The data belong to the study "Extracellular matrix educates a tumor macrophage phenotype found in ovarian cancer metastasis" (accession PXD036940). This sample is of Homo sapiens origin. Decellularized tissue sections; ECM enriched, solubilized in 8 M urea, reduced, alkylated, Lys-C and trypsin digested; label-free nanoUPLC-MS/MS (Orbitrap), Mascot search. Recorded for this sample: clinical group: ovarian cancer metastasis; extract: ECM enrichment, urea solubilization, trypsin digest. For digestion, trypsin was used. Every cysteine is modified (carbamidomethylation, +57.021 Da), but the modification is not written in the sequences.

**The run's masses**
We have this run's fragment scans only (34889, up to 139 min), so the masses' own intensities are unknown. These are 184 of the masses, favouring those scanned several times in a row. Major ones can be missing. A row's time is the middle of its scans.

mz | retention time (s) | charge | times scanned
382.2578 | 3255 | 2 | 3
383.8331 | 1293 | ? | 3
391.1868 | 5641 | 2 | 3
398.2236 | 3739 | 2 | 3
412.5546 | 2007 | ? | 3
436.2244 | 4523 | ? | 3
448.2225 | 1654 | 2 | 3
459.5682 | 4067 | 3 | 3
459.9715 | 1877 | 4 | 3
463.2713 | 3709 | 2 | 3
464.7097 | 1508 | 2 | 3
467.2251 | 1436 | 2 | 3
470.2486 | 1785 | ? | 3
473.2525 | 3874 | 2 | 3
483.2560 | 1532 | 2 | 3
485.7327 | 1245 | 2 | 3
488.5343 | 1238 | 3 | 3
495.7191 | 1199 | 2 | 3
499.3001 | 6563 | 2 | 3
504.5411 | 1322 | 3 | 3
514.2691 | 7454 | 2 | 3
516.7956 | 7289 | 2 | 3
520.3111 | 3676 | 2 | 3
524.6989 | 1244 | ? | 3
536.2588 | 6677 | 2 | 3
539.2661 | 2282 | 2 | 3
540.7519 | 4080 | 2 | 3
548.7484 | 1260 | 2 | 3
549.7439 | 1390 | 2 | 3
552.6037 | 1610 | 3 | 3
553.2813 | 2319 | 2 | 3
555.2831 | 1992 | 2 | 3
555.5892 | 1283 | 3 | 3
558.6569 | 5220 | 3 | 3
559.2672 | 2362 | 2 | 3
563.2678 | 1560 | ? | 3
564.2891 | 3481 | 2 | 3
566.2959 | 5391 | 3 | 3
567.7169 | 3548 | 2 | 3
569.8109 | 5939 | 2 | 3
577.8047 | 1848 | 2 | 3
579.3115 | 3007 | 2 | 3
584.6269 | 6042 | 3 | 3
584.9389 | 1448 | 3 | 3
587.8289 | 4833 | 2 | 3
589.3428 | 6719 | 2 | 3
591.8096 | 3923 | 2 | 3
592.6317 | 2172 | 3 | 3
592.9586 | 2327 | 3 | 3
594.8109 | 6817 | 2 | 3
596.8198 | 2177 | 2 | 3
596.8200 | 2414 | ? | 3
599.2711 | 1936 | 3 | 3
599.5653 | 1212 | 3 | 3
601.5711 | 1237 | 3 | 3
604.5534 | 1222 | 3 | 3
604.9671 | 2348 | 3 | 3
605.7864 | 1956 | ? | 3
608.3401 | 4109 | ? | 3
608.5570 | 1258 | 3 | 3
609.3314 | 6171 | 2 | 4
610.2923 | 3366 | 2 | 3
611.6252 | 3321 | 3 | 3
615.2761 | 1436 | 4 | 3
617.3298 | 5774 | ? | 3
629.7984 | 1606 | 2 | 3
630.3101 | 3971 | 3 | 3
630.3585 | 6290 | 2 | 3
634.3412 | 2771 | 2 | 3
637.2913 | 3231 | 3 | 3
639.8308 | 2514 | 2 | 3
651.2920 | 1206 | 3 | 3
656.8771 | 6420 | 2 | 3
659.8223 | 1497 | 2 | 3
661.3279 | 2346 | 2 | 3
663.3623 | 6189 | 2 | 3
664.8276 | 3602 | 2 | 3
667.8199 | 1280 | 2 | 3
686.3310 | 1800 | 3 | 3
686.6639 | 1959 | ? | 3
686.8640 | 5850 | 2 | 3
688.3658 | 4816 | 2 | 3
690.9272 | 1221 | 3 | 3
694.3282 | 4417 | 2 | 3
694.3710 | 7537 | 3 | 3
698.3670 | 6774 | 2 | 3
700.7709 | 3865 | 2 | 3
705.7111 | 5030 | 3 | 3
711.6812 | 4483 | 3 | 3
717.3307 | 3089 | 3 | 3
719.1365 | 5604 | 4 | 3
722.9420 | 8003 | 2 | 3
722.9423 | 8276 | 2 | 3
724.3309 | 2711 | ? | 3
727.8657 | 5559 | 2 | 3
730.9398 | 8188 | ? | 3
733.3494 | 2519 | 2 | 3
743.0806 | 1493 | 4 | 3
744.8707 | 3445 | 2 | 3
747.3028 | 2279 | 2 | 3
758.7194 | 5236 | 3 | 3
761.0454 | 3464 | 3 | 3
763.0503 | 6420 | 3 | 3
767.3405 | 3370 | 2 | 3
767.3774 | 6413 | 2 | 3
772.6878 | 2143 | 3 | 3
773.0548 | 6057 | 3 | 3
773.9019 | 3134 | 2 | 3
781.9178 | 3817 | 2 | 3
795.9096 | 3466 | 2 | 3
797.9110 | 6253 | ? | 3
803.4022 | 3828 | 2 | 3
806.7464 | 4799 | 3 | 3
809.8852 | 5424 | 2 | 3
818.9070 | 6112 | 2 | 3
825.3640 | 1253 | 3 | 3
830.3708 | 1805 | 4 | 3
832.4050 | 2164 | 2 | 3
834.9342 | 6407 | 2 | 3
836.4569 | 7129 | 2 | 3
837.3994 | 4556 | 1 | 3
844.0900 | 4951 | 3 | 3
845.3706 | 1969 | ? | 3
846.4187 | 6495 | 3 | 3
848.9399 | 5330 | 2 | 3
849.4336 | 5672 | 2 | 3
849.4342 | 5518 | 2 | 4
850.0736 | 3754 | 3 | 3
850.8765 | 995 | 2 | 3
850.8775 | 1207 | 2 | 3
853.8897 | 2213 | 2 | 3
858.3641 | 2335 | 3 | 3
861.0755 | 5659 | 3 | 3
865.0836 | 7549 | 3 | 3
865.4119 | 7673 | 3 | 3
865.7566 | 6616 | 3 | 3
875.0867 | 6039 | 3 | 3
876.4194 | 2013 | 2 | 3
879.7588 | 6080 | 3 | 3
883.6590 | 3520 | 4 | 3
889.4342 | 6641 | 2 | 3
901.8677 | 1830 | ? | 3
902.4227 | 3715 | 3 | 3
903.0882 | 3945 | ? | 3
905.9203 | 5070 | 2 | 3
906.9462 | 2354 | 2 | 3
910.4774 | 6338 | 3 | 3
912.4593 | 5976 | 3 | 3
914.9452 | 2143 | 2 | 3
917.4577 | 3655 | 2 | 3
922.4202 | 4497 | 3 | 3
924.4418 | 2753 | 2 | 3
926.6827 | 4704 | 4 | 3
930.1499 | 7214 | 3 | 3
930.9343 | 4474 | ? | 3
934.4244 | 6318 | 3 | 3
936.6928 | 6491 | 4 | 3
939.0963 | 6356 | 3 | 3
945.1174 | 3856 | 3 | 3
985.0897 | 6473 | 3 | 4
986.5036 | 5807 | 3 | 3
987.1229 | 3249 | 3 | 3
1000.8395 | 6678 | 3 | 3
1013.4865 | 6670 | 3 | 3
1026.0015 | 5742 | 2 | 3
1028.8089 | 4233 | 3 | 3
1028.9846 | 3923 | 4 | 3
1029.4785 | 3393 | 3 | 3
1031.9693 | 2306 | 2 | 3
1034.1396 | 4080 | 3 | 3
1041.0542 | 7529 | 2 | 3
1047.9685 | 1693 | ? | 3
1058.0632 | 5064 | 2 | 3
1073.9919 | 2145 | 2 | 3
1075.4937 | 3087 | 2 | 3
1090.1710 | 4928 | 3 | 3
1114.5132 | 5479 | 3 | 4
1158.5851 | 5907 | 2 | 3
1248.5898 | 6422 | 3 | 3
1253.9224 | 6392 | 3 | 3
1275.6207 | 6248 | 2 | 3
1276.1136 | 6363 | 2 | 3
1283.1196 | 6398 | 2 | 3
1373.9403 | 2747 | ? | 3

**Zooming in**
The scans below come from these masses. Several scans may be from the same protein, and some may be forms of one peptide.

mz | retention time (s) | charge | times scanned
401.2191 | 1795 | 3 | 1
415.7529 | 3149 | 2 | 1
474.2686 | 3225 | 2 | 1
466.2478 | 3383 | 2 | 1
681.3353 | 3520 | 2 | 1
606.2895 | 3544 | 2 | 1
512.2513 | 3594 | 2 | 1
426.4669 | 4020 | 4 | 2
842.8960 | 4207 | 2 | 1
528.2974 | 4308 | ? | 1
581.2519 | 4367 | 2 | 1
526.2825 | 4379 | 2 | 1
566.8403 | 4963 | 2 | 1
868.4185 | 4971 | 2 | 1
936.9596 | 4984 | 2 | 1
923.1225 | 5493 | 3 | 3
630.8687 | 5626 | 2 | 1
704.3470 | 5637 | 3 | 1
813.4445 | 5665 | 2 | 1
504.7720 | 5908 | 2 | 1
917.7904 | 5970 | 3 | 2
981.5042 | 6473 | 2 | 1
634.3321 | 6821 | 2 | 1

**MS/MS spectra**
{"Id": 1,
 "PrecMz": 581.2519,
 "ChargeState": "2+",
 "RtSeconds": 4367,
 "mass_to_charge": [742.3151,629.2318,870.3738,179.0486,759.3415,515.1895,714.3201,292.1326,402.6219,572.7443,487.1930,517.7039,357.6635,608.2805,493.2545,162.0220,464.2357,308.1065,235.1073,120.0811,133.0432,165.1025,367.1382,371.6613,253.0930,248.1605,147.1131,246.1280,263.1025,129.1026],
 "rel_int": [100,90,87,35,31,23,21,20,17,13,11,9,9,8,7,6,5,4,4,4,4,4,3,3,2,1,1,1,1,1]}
Peak identities: immonium F (120.08); immonium C(cam) (133.04); y1 (179.05); a2 (235.11); internal DH (253.09); b2 (263.10); y2 (292.13); internal DHN (367.14); b6^2 (371.66); a4 (487.19); internal HNLQ (493.25); b4 (515.19); precursor-NH3^2 (572.74); b5 (629.23); a6 (714.32); b6 (742.32); b7 (870.37)
Proposed peptides:
- DFDHNLQLC [0.99]

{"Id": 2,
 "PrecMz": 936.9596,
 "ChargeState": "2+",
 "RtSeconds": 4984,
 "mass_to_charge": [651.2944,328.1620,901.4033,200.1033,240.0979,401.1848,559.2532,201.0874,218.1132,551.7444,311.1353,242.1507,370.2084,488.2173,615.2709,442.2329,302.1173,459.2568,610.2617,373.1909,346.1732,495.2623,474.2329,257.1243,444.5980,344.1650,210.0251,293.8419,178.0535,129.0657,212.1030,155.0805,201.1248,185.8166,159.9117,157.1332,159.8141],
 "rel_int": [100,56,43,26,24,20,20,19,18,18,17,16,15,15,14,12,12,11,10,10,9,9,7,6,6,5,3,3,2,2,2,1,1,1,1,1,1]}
Peak identities: b2 (155.08); y2-H2O (200.10); y2-NH3 (201.09); y2 (218.11); b3 (302.12); y3-H2O (328.16); internal PM[Oxidation]V (344.17); y3 (346.17); internal LQQ (370.21); a4 (373.19); b4 (401.18); y4-NH3 (442.23); y4 (459.26); b5 (488.22); b6 (559.25)
Proposed peptides:
- GPM[Oxidation]VSAQESQAQAILQQA [0.65]
- GP[Oxidation]MVSAQESQAQAILQQA [0.20]

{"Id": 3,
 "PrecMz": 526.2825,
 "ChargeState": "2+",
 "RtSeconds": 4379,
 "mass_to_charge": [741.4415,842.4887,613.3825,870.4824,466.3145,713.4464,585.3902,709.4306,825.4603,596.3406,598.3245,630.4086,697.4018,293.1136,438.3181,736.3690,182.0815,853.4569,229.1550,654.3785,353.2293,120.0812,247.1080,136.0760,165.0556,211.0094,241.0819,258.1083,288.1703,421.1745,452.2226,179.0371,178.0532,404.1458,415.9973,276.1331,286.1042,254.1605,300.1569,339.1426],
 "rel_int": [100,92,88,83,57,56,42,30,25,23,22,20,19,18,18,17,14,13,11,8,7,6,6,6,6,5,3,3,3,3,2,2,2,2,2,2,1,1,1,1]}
Peak identities: immonium F (120.08); immonium Y (136.08); y1 (182.08); b2 (254.16); internal QE (258.11); internal FQ (276.13); y2-H2O (293.11); b3 (353.23); y3-H2O (421.17); a4 (438.32); b4 (466.31); a5 (585.39); b5 (613.38); a6 (713.45); b6 (741.44); a7 (842.49); b7-NH3 (853.46); b7 (870.48)
Proposed peptides:
- RPVLFQEY [0.99]

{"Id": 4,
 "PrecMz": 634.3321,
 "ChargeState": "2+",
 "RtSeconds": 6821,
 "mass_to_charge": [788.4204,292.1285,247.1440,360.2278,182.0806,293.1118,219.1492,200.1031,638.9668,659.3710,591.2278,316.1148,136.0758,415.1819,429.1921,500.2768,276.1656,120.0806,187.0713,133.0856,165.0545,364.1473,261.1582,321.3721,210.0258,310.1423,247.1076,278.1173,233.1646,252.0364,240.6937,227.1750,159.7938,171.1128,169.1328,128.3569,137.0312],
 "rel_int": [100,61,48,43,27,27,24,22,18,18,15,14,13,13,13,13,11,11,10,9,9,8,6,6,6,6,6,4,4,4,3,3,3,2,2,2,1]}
Peak identities: immonium F (120.08); immonium Y (136.08); internal LG (171.11); y1 (182.08); internal GE (187.07); internal AQ (200.10); a2 (219.15); internal LL (227.18); internal FL-CO (233.16); b2 (247.14); internal FL (261.16); y2-H2O (292.13); y2-NH3 (293.11); y2 (310.14); internal GEE (316.11); b3 (360.23); y3-NH3 (364.15); internal GEEV (415.18); b6 (659.37); b7 (788.42)
Proposed peptides:
- VFLLGEEVAQY [0.99]

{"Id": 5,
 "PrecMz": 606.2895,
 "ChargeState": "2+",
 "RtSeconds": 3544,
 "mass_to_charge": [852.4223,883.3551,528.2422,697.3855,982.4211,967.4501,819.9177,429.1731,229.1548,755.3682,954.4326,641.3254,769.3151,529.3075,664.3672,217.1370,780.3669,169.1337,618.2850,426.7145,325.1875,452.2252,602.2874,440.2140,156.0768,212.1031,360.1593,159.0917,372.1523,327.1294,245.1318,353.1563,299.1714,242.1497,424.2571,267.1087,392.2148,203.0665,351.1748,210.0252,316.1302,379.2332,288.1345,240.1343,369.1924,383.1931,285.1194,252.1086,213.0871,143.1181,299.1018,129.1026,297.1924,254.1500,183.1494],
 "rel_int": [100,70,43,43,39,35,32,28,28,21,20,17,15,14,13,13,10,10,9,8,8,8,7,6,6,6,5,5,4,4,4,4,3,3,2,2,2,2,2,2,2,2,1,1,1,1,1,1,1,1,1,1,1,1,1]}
Peak identities: y1 (156.08); internal PN (212.10); internal DP (213.09); a2 (217.14); b2 (245.13); y2-H2O (267.11); y2 (285.12); internal PNI (325.19); internal DPN (327.13); b3 (360.16); y3 (372.15); internal PNIV (424.26); y8^2 (426.71); y4 (429.17); internal DPNI (440.21); y5 (528.24); y6 (641.33); y7 (755.37); y8 (852.42); y9 (967.45)
Proposed peptides:
- IMDPNIVGSEH [0.99]

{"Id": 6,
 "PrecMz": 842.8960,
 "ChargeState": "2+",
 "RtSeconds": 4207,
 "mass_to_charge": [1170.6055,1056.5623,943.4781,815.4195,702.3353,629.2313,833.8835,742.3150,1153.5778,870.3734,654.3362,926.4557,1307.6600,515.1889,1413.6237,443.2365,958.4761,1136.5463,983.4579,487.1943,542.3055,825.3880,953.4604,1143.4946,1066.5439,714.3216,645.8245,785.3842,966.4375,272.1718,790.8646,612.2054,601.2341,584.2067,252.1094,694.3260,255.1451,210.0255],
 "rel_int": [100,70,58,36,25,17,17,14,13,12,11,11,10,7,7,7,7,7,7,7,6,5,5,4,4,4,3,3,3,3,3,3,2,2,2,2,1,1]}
Relative to scan 1, this peptide measures about 523.29 Da heavier. Recurring here: scan 1's b4, b5, b6 and b7. Shifted by that mass: that scan's y1 to 702.34 (y6 here), y2 to 815.42 (y7 here).
Peak identities: internal HN (252.11); y2-NH3 (255.15); y2 (272.17); y4 (443.24); a4 (487.19); b4 (515.19); y5 (542.31); a5 (601.23); b5-NH3 (612.21); b5 (629.23); y11-NH3^2 (645.82); y11^2 (654.34); y6 (702.34); a6 (714.32); b6 (742.32); y13^2 (785.38); y7 (815.42); b7 (870.37); y8-NH3 (926.46); y8 (943.48); b8-NH3 (966.44); b8 (983.46); y9 (1056.56); b9 (1143.49); y10-NH3 (1153.58); y10 (1170.61); y11 (1307.66); b12 (1413.62)
Proposed peptides:
- DFDHNLQLCVGNPR [0.99]

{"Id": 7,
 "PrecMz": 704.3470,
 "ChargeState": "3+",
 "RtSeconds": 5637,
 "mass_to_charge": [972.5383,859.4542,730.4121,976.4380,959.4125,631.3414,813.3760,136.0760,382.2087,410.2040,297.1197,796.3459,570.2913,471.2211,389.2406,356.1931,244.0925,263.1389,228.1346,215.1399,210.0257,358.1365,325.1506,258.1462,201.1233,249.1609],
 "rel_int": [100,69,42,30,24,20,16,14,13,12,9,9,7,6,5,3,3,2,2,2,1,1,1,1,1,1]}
Peak identities: immonium Y (136.08); internal NL (228.13); internal NE (244.09); y2-H2O (258.15); b3-H2O (325.15); internal NQL (356.19); internal NEN (358.14); y3 (389.24); internal NENL (471.22); b5 (570.29); y5 (631.34); y6 (730.41); b7-NH3 (796.35); b7 (813.38); y7 (859.45); b8-NH3 (959.41); y8 (972.54); b8 (976.44)
Proposed peptides:
- VNENLENYYLEVNQLEK [0.99]

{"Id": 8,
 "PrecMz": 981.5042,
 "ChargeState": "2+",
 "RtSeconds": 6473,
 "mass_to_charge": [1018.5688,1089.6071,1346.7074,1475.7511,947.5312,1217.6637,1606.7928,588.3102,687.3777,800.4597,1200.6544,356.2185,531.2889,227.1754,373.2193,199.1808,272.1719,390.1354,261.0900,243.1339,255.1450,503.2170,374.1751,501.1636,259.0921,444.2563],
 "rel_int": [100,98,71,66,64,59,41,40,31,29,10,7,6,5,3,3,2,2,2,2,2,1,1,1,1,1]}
Peak identities: a2 (199.18); b2 (227.18); internal LE (243.13); y2-NH3 (255.15); internal EE (259.09); internal EM (261.09); y2 (272.17); b3 (356.22); y3 (373.22); internal LEM (374.18); internal EME (390.14); y4 (444.26); internal LEME (503.22); y5 (531.29); y6 (588.31); y7 (687.38); y8 (800.46); y9 (947.53); y10 (1018.57); y11 (1089.61); y12 (1217.66); y13 (1346.71); y14 (1475.75); y15 (1606.79)
Proposed peptides:
- LLEMEEQAAFLVGSATPR [0.99]

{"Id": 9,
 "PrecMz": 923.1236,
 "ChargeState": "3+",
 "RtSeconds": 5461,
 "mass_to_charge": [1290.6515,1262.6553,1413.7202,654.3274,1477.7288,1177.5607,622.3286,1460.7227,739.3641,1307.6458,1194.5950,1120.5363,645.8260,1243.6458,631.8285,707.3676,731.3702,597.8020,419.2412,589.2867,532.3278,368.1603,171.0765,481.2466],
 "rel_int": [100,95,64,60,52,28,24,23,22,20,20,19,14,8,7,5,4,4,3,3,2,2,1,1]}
Peak identities: internal P[Oxidation]G (171.08); y3 (419.24); b5 (481.25); y4 (532.33); b13^2 (589.29); y10^2 (597.80); y11-CH4SO^2 (622.33); b14^2 (645.83); y11^2 (654.33); y13-CH4SO^2 (707.37); y13^2 (739.36); b12 (1120.54); b13 (1177.56); y10 (1194.60); y11-CH4SO (1243.65); a14 (1262.66); b14 (1290.65); y11 (1307.65); y13-CH4SO (1413.72); b16 (1460.72); y13 (1477.73)
Proposed peptides:
- GPP[Oxidation]GRP[Oxidation]GLP[Oxidation]GADGLP[Oxidation]GP[Oxidation]P[Oxidation]GTMLM[Oxidation]LPFR [0.15]
- GP[Oxidation]PGRP[Oxidation]GLP[Oxidation]GADGLP[Oxidation]GP[Oxidation]P[Oxidation]GTMLM[Oxidation]LPFR [0.05]
- GPP[Oxidation]GRP[Oxidation]GLP[Oxidation]GADGLP[Oxidation]GP[Oxidation]P[Oxidation]GTM[Oxidation]LMLPFR [0.05]
- something else [0.75]

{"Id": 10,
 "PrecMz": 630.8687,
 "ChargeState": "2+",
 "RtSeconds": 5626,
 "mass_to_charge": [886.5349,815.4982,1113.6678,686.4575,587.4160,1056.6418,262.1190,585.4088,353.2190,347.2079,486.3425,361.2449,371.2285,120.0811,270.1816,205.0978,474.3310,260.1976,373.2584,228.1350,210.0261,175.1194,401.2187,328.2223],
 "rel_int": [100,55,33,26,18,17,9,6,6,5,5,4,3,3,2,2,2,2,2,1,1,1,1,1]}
Peak identities: immonium F (120.08); y1 (175.12); b2 (205.10); internal GGL (228.14); b3 (262.12); y3 (373.26); y4 (486.34); y5 (585.41); y6 (686.46); y7 (815.50); y8 (886.53); y10 (1056.64); y11 (1113.67)
Proposed peptides:
- FGGLAETVLVVR [0.99]

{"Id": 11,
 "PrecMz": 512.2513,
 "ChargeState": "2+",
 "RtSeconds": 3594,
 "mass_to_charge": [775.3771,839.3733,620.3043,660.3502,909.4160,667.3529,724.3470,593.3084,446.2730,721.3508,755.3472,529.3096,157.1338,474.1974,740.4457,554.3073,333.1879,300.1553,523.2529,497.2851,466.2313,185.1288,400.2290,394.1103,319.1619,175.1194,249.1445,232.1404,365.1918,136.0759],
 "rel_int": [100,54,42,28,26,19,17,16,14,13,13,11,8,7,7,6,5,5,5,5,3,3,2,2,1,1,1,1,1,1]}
Peak identities: a2 (157.13); y1 (175.12); b2 (185.13); y2 (232.14); b3 (300.16); y3 (333.19); internal DMM[Oxidation] (394.11); y4 (446.27); y5-CH4SO (529.31); y5 (593.31); y6-CH4SO (660.35); y6 (724.35); y7-CH4SO (775.38); y7 (839.37)
Proposed peptides:
- ALDMM[Oxidation]LTGR [0.98]

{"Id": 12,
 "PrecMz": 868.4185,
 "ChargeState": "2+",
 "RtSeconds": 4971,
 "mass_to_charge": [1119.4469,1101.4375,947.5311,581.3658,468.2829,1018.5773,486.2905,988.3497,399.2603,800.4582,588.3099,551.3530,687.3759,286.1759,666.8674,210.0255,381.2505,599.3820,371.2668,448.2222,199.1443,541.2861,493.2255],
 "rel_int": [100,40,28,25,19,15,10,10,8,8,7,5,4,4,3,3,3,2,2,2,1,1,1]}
Against scan 8, the neutral mass is about 226.17 Da lighter. Shared peaks include that scan's y6, y7, y8, y9 and y10.
Peak identities: y6 (588.31); y7 (687.38); y8 (800.46); y9 (947.53); y10 (1018.58)
Proposed peptides:
- EMEEQAAFLVGSATPR [0.90]

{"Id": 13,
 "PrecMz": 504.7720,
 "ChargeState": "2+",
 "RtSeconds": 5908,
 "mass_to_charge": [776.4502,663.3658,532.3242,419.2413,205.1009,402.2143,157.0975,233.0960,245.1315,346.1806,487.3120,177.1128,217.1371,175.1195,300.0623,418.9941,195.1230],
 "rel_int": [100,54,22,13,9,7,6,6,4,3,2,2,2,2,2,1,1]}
Peak identities: y1 (175.12); a2 (205.10); internal ML-CO (217.14); b2 (233.10); internal ML (245.13); b3 (346.18); y3-NH3 (402.21); y3 (419.24); y4 (532.32); y5 (663.37); y6 (776.45)
Proposed peptides:
- TMLMLPFR [0.99]

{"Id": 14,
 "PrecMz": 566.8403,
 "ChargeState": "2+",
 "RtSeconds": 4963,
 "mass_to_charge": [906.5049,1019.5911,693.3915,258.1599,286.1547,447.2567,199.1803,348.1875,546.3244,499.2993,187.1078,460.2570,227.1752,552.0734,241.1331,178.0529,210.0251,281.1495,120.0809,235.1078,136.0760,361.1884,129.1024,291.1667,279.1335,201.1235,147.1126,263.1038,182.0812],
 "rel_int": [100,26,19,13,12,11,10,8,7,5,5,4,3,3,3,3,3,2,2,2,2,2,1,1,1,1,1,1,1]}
Peak identities: immonium F (120.08); y1-H2O (129.10); y1 (147.11); y2-NH3 (187.11); a2 (199.18); b2 (227.18); y3 (291.17); y4 (348.19); internal GGVF (361.19); y5 (447.26); y6 (546.32); y7 (693.39); y10 (906.50); y11 (1019.59)
Proposed peptides:
- ILGGVFVVGSGK [0.99]

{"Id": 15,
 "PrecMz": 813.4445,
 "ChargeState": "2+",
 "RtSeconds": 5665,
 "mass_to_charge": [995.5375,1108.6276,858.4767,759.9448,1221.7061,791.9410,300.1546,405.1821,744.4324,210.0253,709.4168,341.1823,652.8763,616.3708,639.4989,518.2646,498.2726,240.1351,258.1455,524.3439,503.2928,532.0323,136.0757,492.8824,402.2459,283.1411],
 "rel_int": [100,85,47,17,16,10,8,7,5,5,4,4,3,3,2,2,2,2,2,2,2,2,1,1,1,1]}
Peak identities: b2-H2O (240.14); b2 (258.15); b3-CH4SO (341.18); y4 (402.25); b3 (405.18); y9^2 (498.27); y5 (503.29); b4 (518.26); y6 (616.37); y7 (744.43); y8 (858.48); y9 (995.54); y10 (1108.63); y11 (1221.71)
Proposed peptides:
- [Carbamyl]-TLM[Oxidation]ILHNQITGIGR [0.85]
- something else [0.15]

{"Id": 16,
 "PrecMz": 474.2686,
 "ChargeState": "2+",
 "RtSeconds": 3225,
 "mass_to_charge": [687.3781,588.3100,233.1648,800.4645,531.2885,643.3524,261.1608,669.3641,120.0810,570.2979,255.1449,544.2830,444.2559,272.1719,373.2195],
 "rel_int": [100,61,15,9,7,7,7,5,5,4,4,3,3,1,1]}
Relative to scan 12, this peptide measures about 788.30 Da lighter. Recurring here: that scan's y6, y7 and y8.
Peak identities: immonium F (120.08); a2 (233.16); y2-NH3 (255.14); b2 (261.16); y2 (272.17); y3 (373.22); y4 (444.26); y5 (531.29); y6-H2O (570.30); y6 (588.31); y7-H2O (669.36); y7 (687.38); y8 (800.46)
Proposed peptides:
- FLVGSATPR [0.99]

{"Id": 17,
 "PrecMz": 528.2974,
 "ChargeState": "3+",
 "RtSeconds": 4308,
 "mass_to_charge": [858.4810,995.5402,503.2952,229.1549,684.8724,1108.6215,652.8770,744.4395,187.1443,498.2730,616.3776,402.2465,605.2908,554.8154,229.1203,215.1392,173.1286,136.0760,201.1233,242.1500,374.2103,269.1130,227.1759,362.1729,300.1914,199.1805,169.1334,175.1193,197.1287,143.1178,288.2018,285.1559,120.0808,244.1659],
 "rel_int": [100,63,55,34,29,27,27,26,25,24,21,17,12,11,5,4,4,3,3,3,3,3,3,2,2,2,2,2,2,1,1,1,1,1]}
Against scan 15, the neutral mass is about 43.00 Da lighter. The peaks in common include scan 15's y4, y5, y6, y7, y8, y9, y9^2 and y10. Moved by the same mass: that scan's b2 to 215.14, b3 to 362.17.
Peak identities: y1 (175.12); a2 (187.14); b2-H2O (197.13); internal IL-CO (199.18); b2 (215.14); internal IL (227.18); internal QI (242.15); b3 (362.17); internal LM[Oxidation]I (374.21); y4 (402.25); y9^2 (498.27); y5 (503.30); y10^2 (554.82); y6 (616.38); y12-CH4SO^2 (652.88); y12^2 (684.87); y7 (744.44); y8 (858.48); y9 (995.54); y10 (1108.62)
Proposed peptides:
- TLM[Oxidation]ILHNQITGIGR [0.99]

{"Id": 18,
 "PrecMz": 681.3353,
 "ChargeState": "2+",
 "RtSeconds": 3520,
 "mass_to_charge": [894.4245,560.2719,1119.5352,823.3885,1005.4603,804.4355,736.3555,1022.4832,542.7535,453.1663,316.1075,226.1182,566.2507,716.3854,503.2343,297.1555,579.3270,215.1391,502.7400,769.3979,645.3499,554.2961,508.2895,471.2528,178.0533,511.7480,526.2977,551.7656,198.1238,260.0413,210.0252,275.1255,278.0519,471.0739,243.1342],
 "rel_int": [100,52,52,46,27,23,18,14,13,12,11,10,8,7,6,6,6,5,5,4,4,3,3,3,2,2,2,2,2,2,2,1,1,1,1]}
Peak identities: internal PQ-CO (198.12); a2 (215.14); internal PQ (226.12); b2 (243.13); internal HH (275.13); internal PQA (297.16); y2 (316.11); y3 (453.17); y9-H2O^2 (502.74); y9-NH3^2 (503.23); y9^2 (511.75); internal PQASGL (554.30); y10^2 (560.27); y4 (566.25); y6 (736.36); y7 (823.39); y8 (894.42); y9-NH3 (1005.46); y9 (1022.48); y10 (1119.54)
Proposed peptides:
- ELPQASGLLHHC [0.99]

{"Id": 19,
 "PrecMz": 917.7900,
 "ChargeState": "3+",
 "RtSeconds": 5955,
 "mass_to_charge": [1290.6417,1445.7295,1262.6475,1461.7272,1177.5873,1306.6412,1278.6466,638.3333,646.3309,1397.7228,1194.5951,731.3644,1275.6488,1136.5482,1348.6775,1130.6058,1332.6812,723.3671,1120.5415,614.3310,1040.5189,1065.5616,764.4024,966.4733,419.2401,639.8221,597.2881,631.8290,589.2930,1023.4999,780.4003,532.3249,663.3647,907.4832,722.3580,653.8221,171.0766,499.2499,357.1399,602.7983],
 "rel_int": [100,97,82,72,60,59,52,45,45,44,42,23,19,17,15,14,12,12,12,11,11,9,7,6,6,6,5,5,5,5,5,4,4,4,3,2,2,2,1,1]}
Peak identities: b2 (171.08); internal P[Oxidation]GAD (357.14); y3 (419.24); y4 (532.32); y11^2 (638.33); b14^2 (653.82); y5 (663.36); y13^2 (723.37); b8 (780.40); y7 (907.48); y9 (1065.56); y11 (1275.65); a14 (1278.65); b14 (1306.64); y12 (1332.68); y13 (1445.73)
Proposed peptides:
- GP[Oxidation]P[Oxidation]GRP[Oxidation]GLP[Oxidation]GADGLP[Oxidation]GPP[Oxidation]GTMLMLPFR [0.35]
- something else [0.65]

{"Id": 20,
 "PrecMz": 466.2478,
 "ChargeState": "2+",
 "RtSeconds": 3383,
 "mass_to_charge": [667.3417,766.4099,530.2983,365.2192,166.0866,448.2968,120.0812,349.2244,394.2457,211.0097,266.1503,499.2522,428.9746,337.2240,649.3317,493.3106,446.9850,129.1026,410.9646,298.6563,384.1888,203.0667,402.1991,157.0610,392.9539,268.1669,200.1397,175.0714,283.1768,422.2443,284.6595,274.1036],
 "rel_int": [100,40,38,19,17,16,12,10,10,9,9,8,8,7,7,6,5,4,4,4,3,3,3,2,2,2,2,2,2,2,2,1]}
Peak identities: immonium F (120.08); y1 (166.09); a2 (175.07); internal AK (200.14); b2 (203.07); internal PPA (266.15); internal PAV (268.17); b3 (274.10); b6^2 (298.66); y7^2 (365.22); b4-H2O (384.19); internal AKPP (394.25); b4 (402.20); b5 (499.25); y5 (530.30); b7-H2O (649.33); b7 (667.34); b8 (766.41)
Proposed peptides:
- SDAKPPAVF [0.99]

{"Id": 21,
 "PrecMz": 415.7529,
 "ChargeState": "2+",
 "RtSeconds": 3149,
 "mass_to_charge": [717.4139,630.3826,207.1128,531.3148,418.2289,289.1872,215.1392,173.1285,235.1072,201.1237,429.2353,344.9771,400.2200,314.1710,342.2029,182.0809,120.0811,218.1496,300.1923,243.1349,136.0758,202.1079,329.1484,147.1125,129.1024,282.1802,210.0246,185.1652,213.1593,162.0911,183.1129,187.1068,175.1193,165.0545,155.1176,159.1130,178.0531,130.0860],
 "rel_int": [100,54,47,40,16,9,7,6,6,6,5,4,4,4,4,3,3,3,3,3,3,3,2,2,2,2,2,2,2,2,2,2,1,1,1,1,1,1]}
Peak identities: y1-H2O (129.10); y1-NH3 (130.09); y1 (147.11); internal SV-CO (159.11); a2 (173.13); b2-H2O (183.11); internal VL-CO (185.17); internal SV (187.11); b2 (201.12); internal VL (213.16); internal LE-CO (215.14); y2 (218.15); internal LE (243.13); b3-H2O (282.18); y3 (289.19); b3 (300.19); internal LEA (314.17); internal VLE (342.20); y4-H2O (400.22); y4 (418.23); internal SVLE (429.24); y5 (531.31); y6 (630.38); y7 (717.41)
Proposed peptides:
- LSVLEAAK [0.99]

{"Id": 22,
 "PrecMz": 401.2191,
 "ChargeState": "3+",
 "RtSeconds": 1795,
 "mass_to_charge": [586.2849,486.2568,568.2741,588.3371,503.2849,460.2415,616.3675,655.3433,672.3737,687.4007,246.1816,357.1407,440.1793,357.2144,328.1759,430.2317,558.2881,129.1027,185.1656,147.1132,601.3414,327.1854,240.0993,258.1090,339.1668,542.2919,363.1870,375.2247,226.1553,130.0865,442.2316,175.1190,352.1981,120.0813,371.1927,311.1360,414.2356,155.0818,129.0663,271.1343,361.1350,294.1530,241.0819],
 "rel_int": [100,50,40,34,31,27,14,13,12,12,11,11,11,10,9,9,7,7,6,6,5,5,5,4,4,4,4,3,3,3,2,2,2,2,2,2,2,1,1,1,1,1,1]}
Peak identities: y1-H2O (129.10); y1-NH3 (130.09); y1 (147.11); internal PG (155.08); b2 (226.16); internal QE-H2O (240.10); y2 (246.18); internal QE (258.11); b4-H2O (352.20); internal PGSD (357.14); y3-H2O (357.21); internal GSDT (361.14); internal LQE (371.19); y3 (375.22); y8^2 (460.24); y4-NH3 (486.26); y4 (503.28); a6 (558.29); b6-H2O (568.27); b6 (586.28); y5 (616.37)
Proposed peptides:
- KPGSDTLQEVK [0.99]

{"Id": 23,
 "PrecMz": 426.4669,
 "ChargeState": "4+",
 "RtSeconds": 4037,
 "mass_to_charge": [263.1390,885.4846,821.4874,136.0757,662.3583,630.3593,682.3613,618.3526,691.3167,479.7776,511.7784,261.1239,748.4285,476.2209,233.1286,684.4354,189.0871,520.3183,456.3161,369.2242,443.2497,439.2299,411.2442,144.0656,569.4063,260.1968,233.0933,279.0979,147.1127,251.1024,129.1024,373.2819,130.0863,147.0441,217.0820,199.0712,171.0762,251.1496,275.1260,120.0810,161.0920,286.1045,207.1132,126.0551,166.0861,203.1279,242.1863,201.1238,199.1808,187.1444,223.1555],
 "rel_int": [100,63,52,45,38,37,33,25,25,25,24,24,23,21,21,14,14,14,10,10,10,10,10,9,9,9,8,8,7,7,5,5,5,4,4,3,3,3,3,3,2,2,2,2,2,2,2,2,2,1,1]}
Peak identities: y1-H2O (129.10); y1-NH3 (130.09); immonium Y (136.08); y1 (147.11); y3^2 (187.14); y2-H2O (242.19); a2 (251.10); y2 (260.20); b2 (279.10); y3 (373.28); internal STLH (439.23); y7^2 (443.25); y4-CH4SO (456.32); y8-CH4SO^2 (479.78); y8^2 (511.78); y4 (520.32); y5-CH4SO (569.41); y11-CH4SO^2 (630.36); y11^2 (662.36); y6 (748.43); y7-CH4SO (821.49); y7 (885.48)
Proposed peptides:
- YN[Deamidated]TSTLHHDIM[Oxidation]LLK [0.90]

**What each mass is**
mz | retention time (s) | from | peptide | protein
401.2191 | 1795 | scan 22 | KPGSDTLQEVK | CMA1
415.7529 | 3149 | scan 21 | LSVLEAAK | PRXL2A
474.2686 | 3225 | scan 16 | FLVGSATPR | AOC3
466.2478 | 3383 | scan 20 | SDAKPPAVF | CMA1
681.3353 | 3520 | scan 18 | ELPQASGLLHHC | AOC3
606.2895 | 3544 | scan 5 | IMDPNIVGSEH | ATP5F1B
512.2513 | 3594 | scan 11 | ALDMM[Oxidation]LTGR | HADHA
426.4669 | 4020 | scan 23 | YN[Deamidated]TSTLHHDIM[Oxidation]LLK | CMA1
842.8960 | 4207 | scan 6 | DFDHNLQLCVGNPR | CMA1
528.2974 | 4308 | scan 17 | TLM[Oxidation]ILHNQITGIGR | PODN
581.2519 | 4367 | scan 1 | DFDHNLQLC | CMA1
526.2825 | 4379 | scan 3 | RPVLFQEY | AOC3
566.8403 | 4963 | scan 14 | ILGGVFVVGSGK | PRXL2A
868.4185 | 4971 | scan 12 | EMEEQAAFLVGSATPR | AOC3
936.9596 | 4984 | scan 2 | GPM[Oxidation]VSAQESQAQAILQQA (site uncertain) | COL5A1
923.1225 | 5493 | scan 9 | GPP[Oxidation]GRP[Oxidation]GLP[Oxidation]GADGLP[Oxidation]GP[Oxidation]P[Oxidation]GTMLM[Oxidation]LPFR (only a guess) | COL5A1 (or a close relative), if the peptide is right
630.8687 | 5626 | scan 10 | FGGLAETVLVVR | AOC3
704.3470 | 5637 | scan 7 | VNENLENYYLEVNQLEK | LUM
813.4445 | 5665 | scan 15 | [Carbamyl]-TLM[Oxidation]ILHNQITGIGR | PODN
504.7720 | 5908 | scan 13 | TMLMLPFR | COL5A1 (or a close relative)
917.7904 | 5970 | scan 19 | GP[Oxidation]P[Oxidation]GRP[Oxidation]GLP[Oxidation]GADGLP[Oxidation]GPP[Oxidation]GTMLMLPFR (only a guess) | COL5A1 (or a close relative), if the peptide is right
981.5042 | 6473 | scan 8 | LLEMEEQAAFLVGSATPR | AOC3
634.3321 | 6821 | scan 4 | VFLLGEEVAQY | PDHB

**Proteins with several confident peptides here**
- Scans 1, 6, 20, 22 and 23: 5 peptides of Chymase (CMA1, P23946). These scans cover residues 102-115, 156-166, 180-193 and 222-230 of its 247 residues.
- Scans 2 and 13: 2 peptides of Collagen alpha-1(V) chain (COL5A1, P20908). These scans cover residues 518-525 and 536-553 of its 1838 residues. 1 of the peptides could also come from a close relative. Scans 9 and 19 may belong here too.
- Scans 3, 8, 10, 12, 16 and 18: 6 peptides of Amine oxidase [copper-containing] 3 (AOC3, Q16853). These scans cover residues 169-176, 187-198, 452-463 and 568-585 of its 763 residues.
- Scans 14 and 21: 2 peptides of Peroxiredoxin-like 2A (PRXL2A, Q9BRX8). These scans cover residues 180-191 and 210-217 of its 229 residues.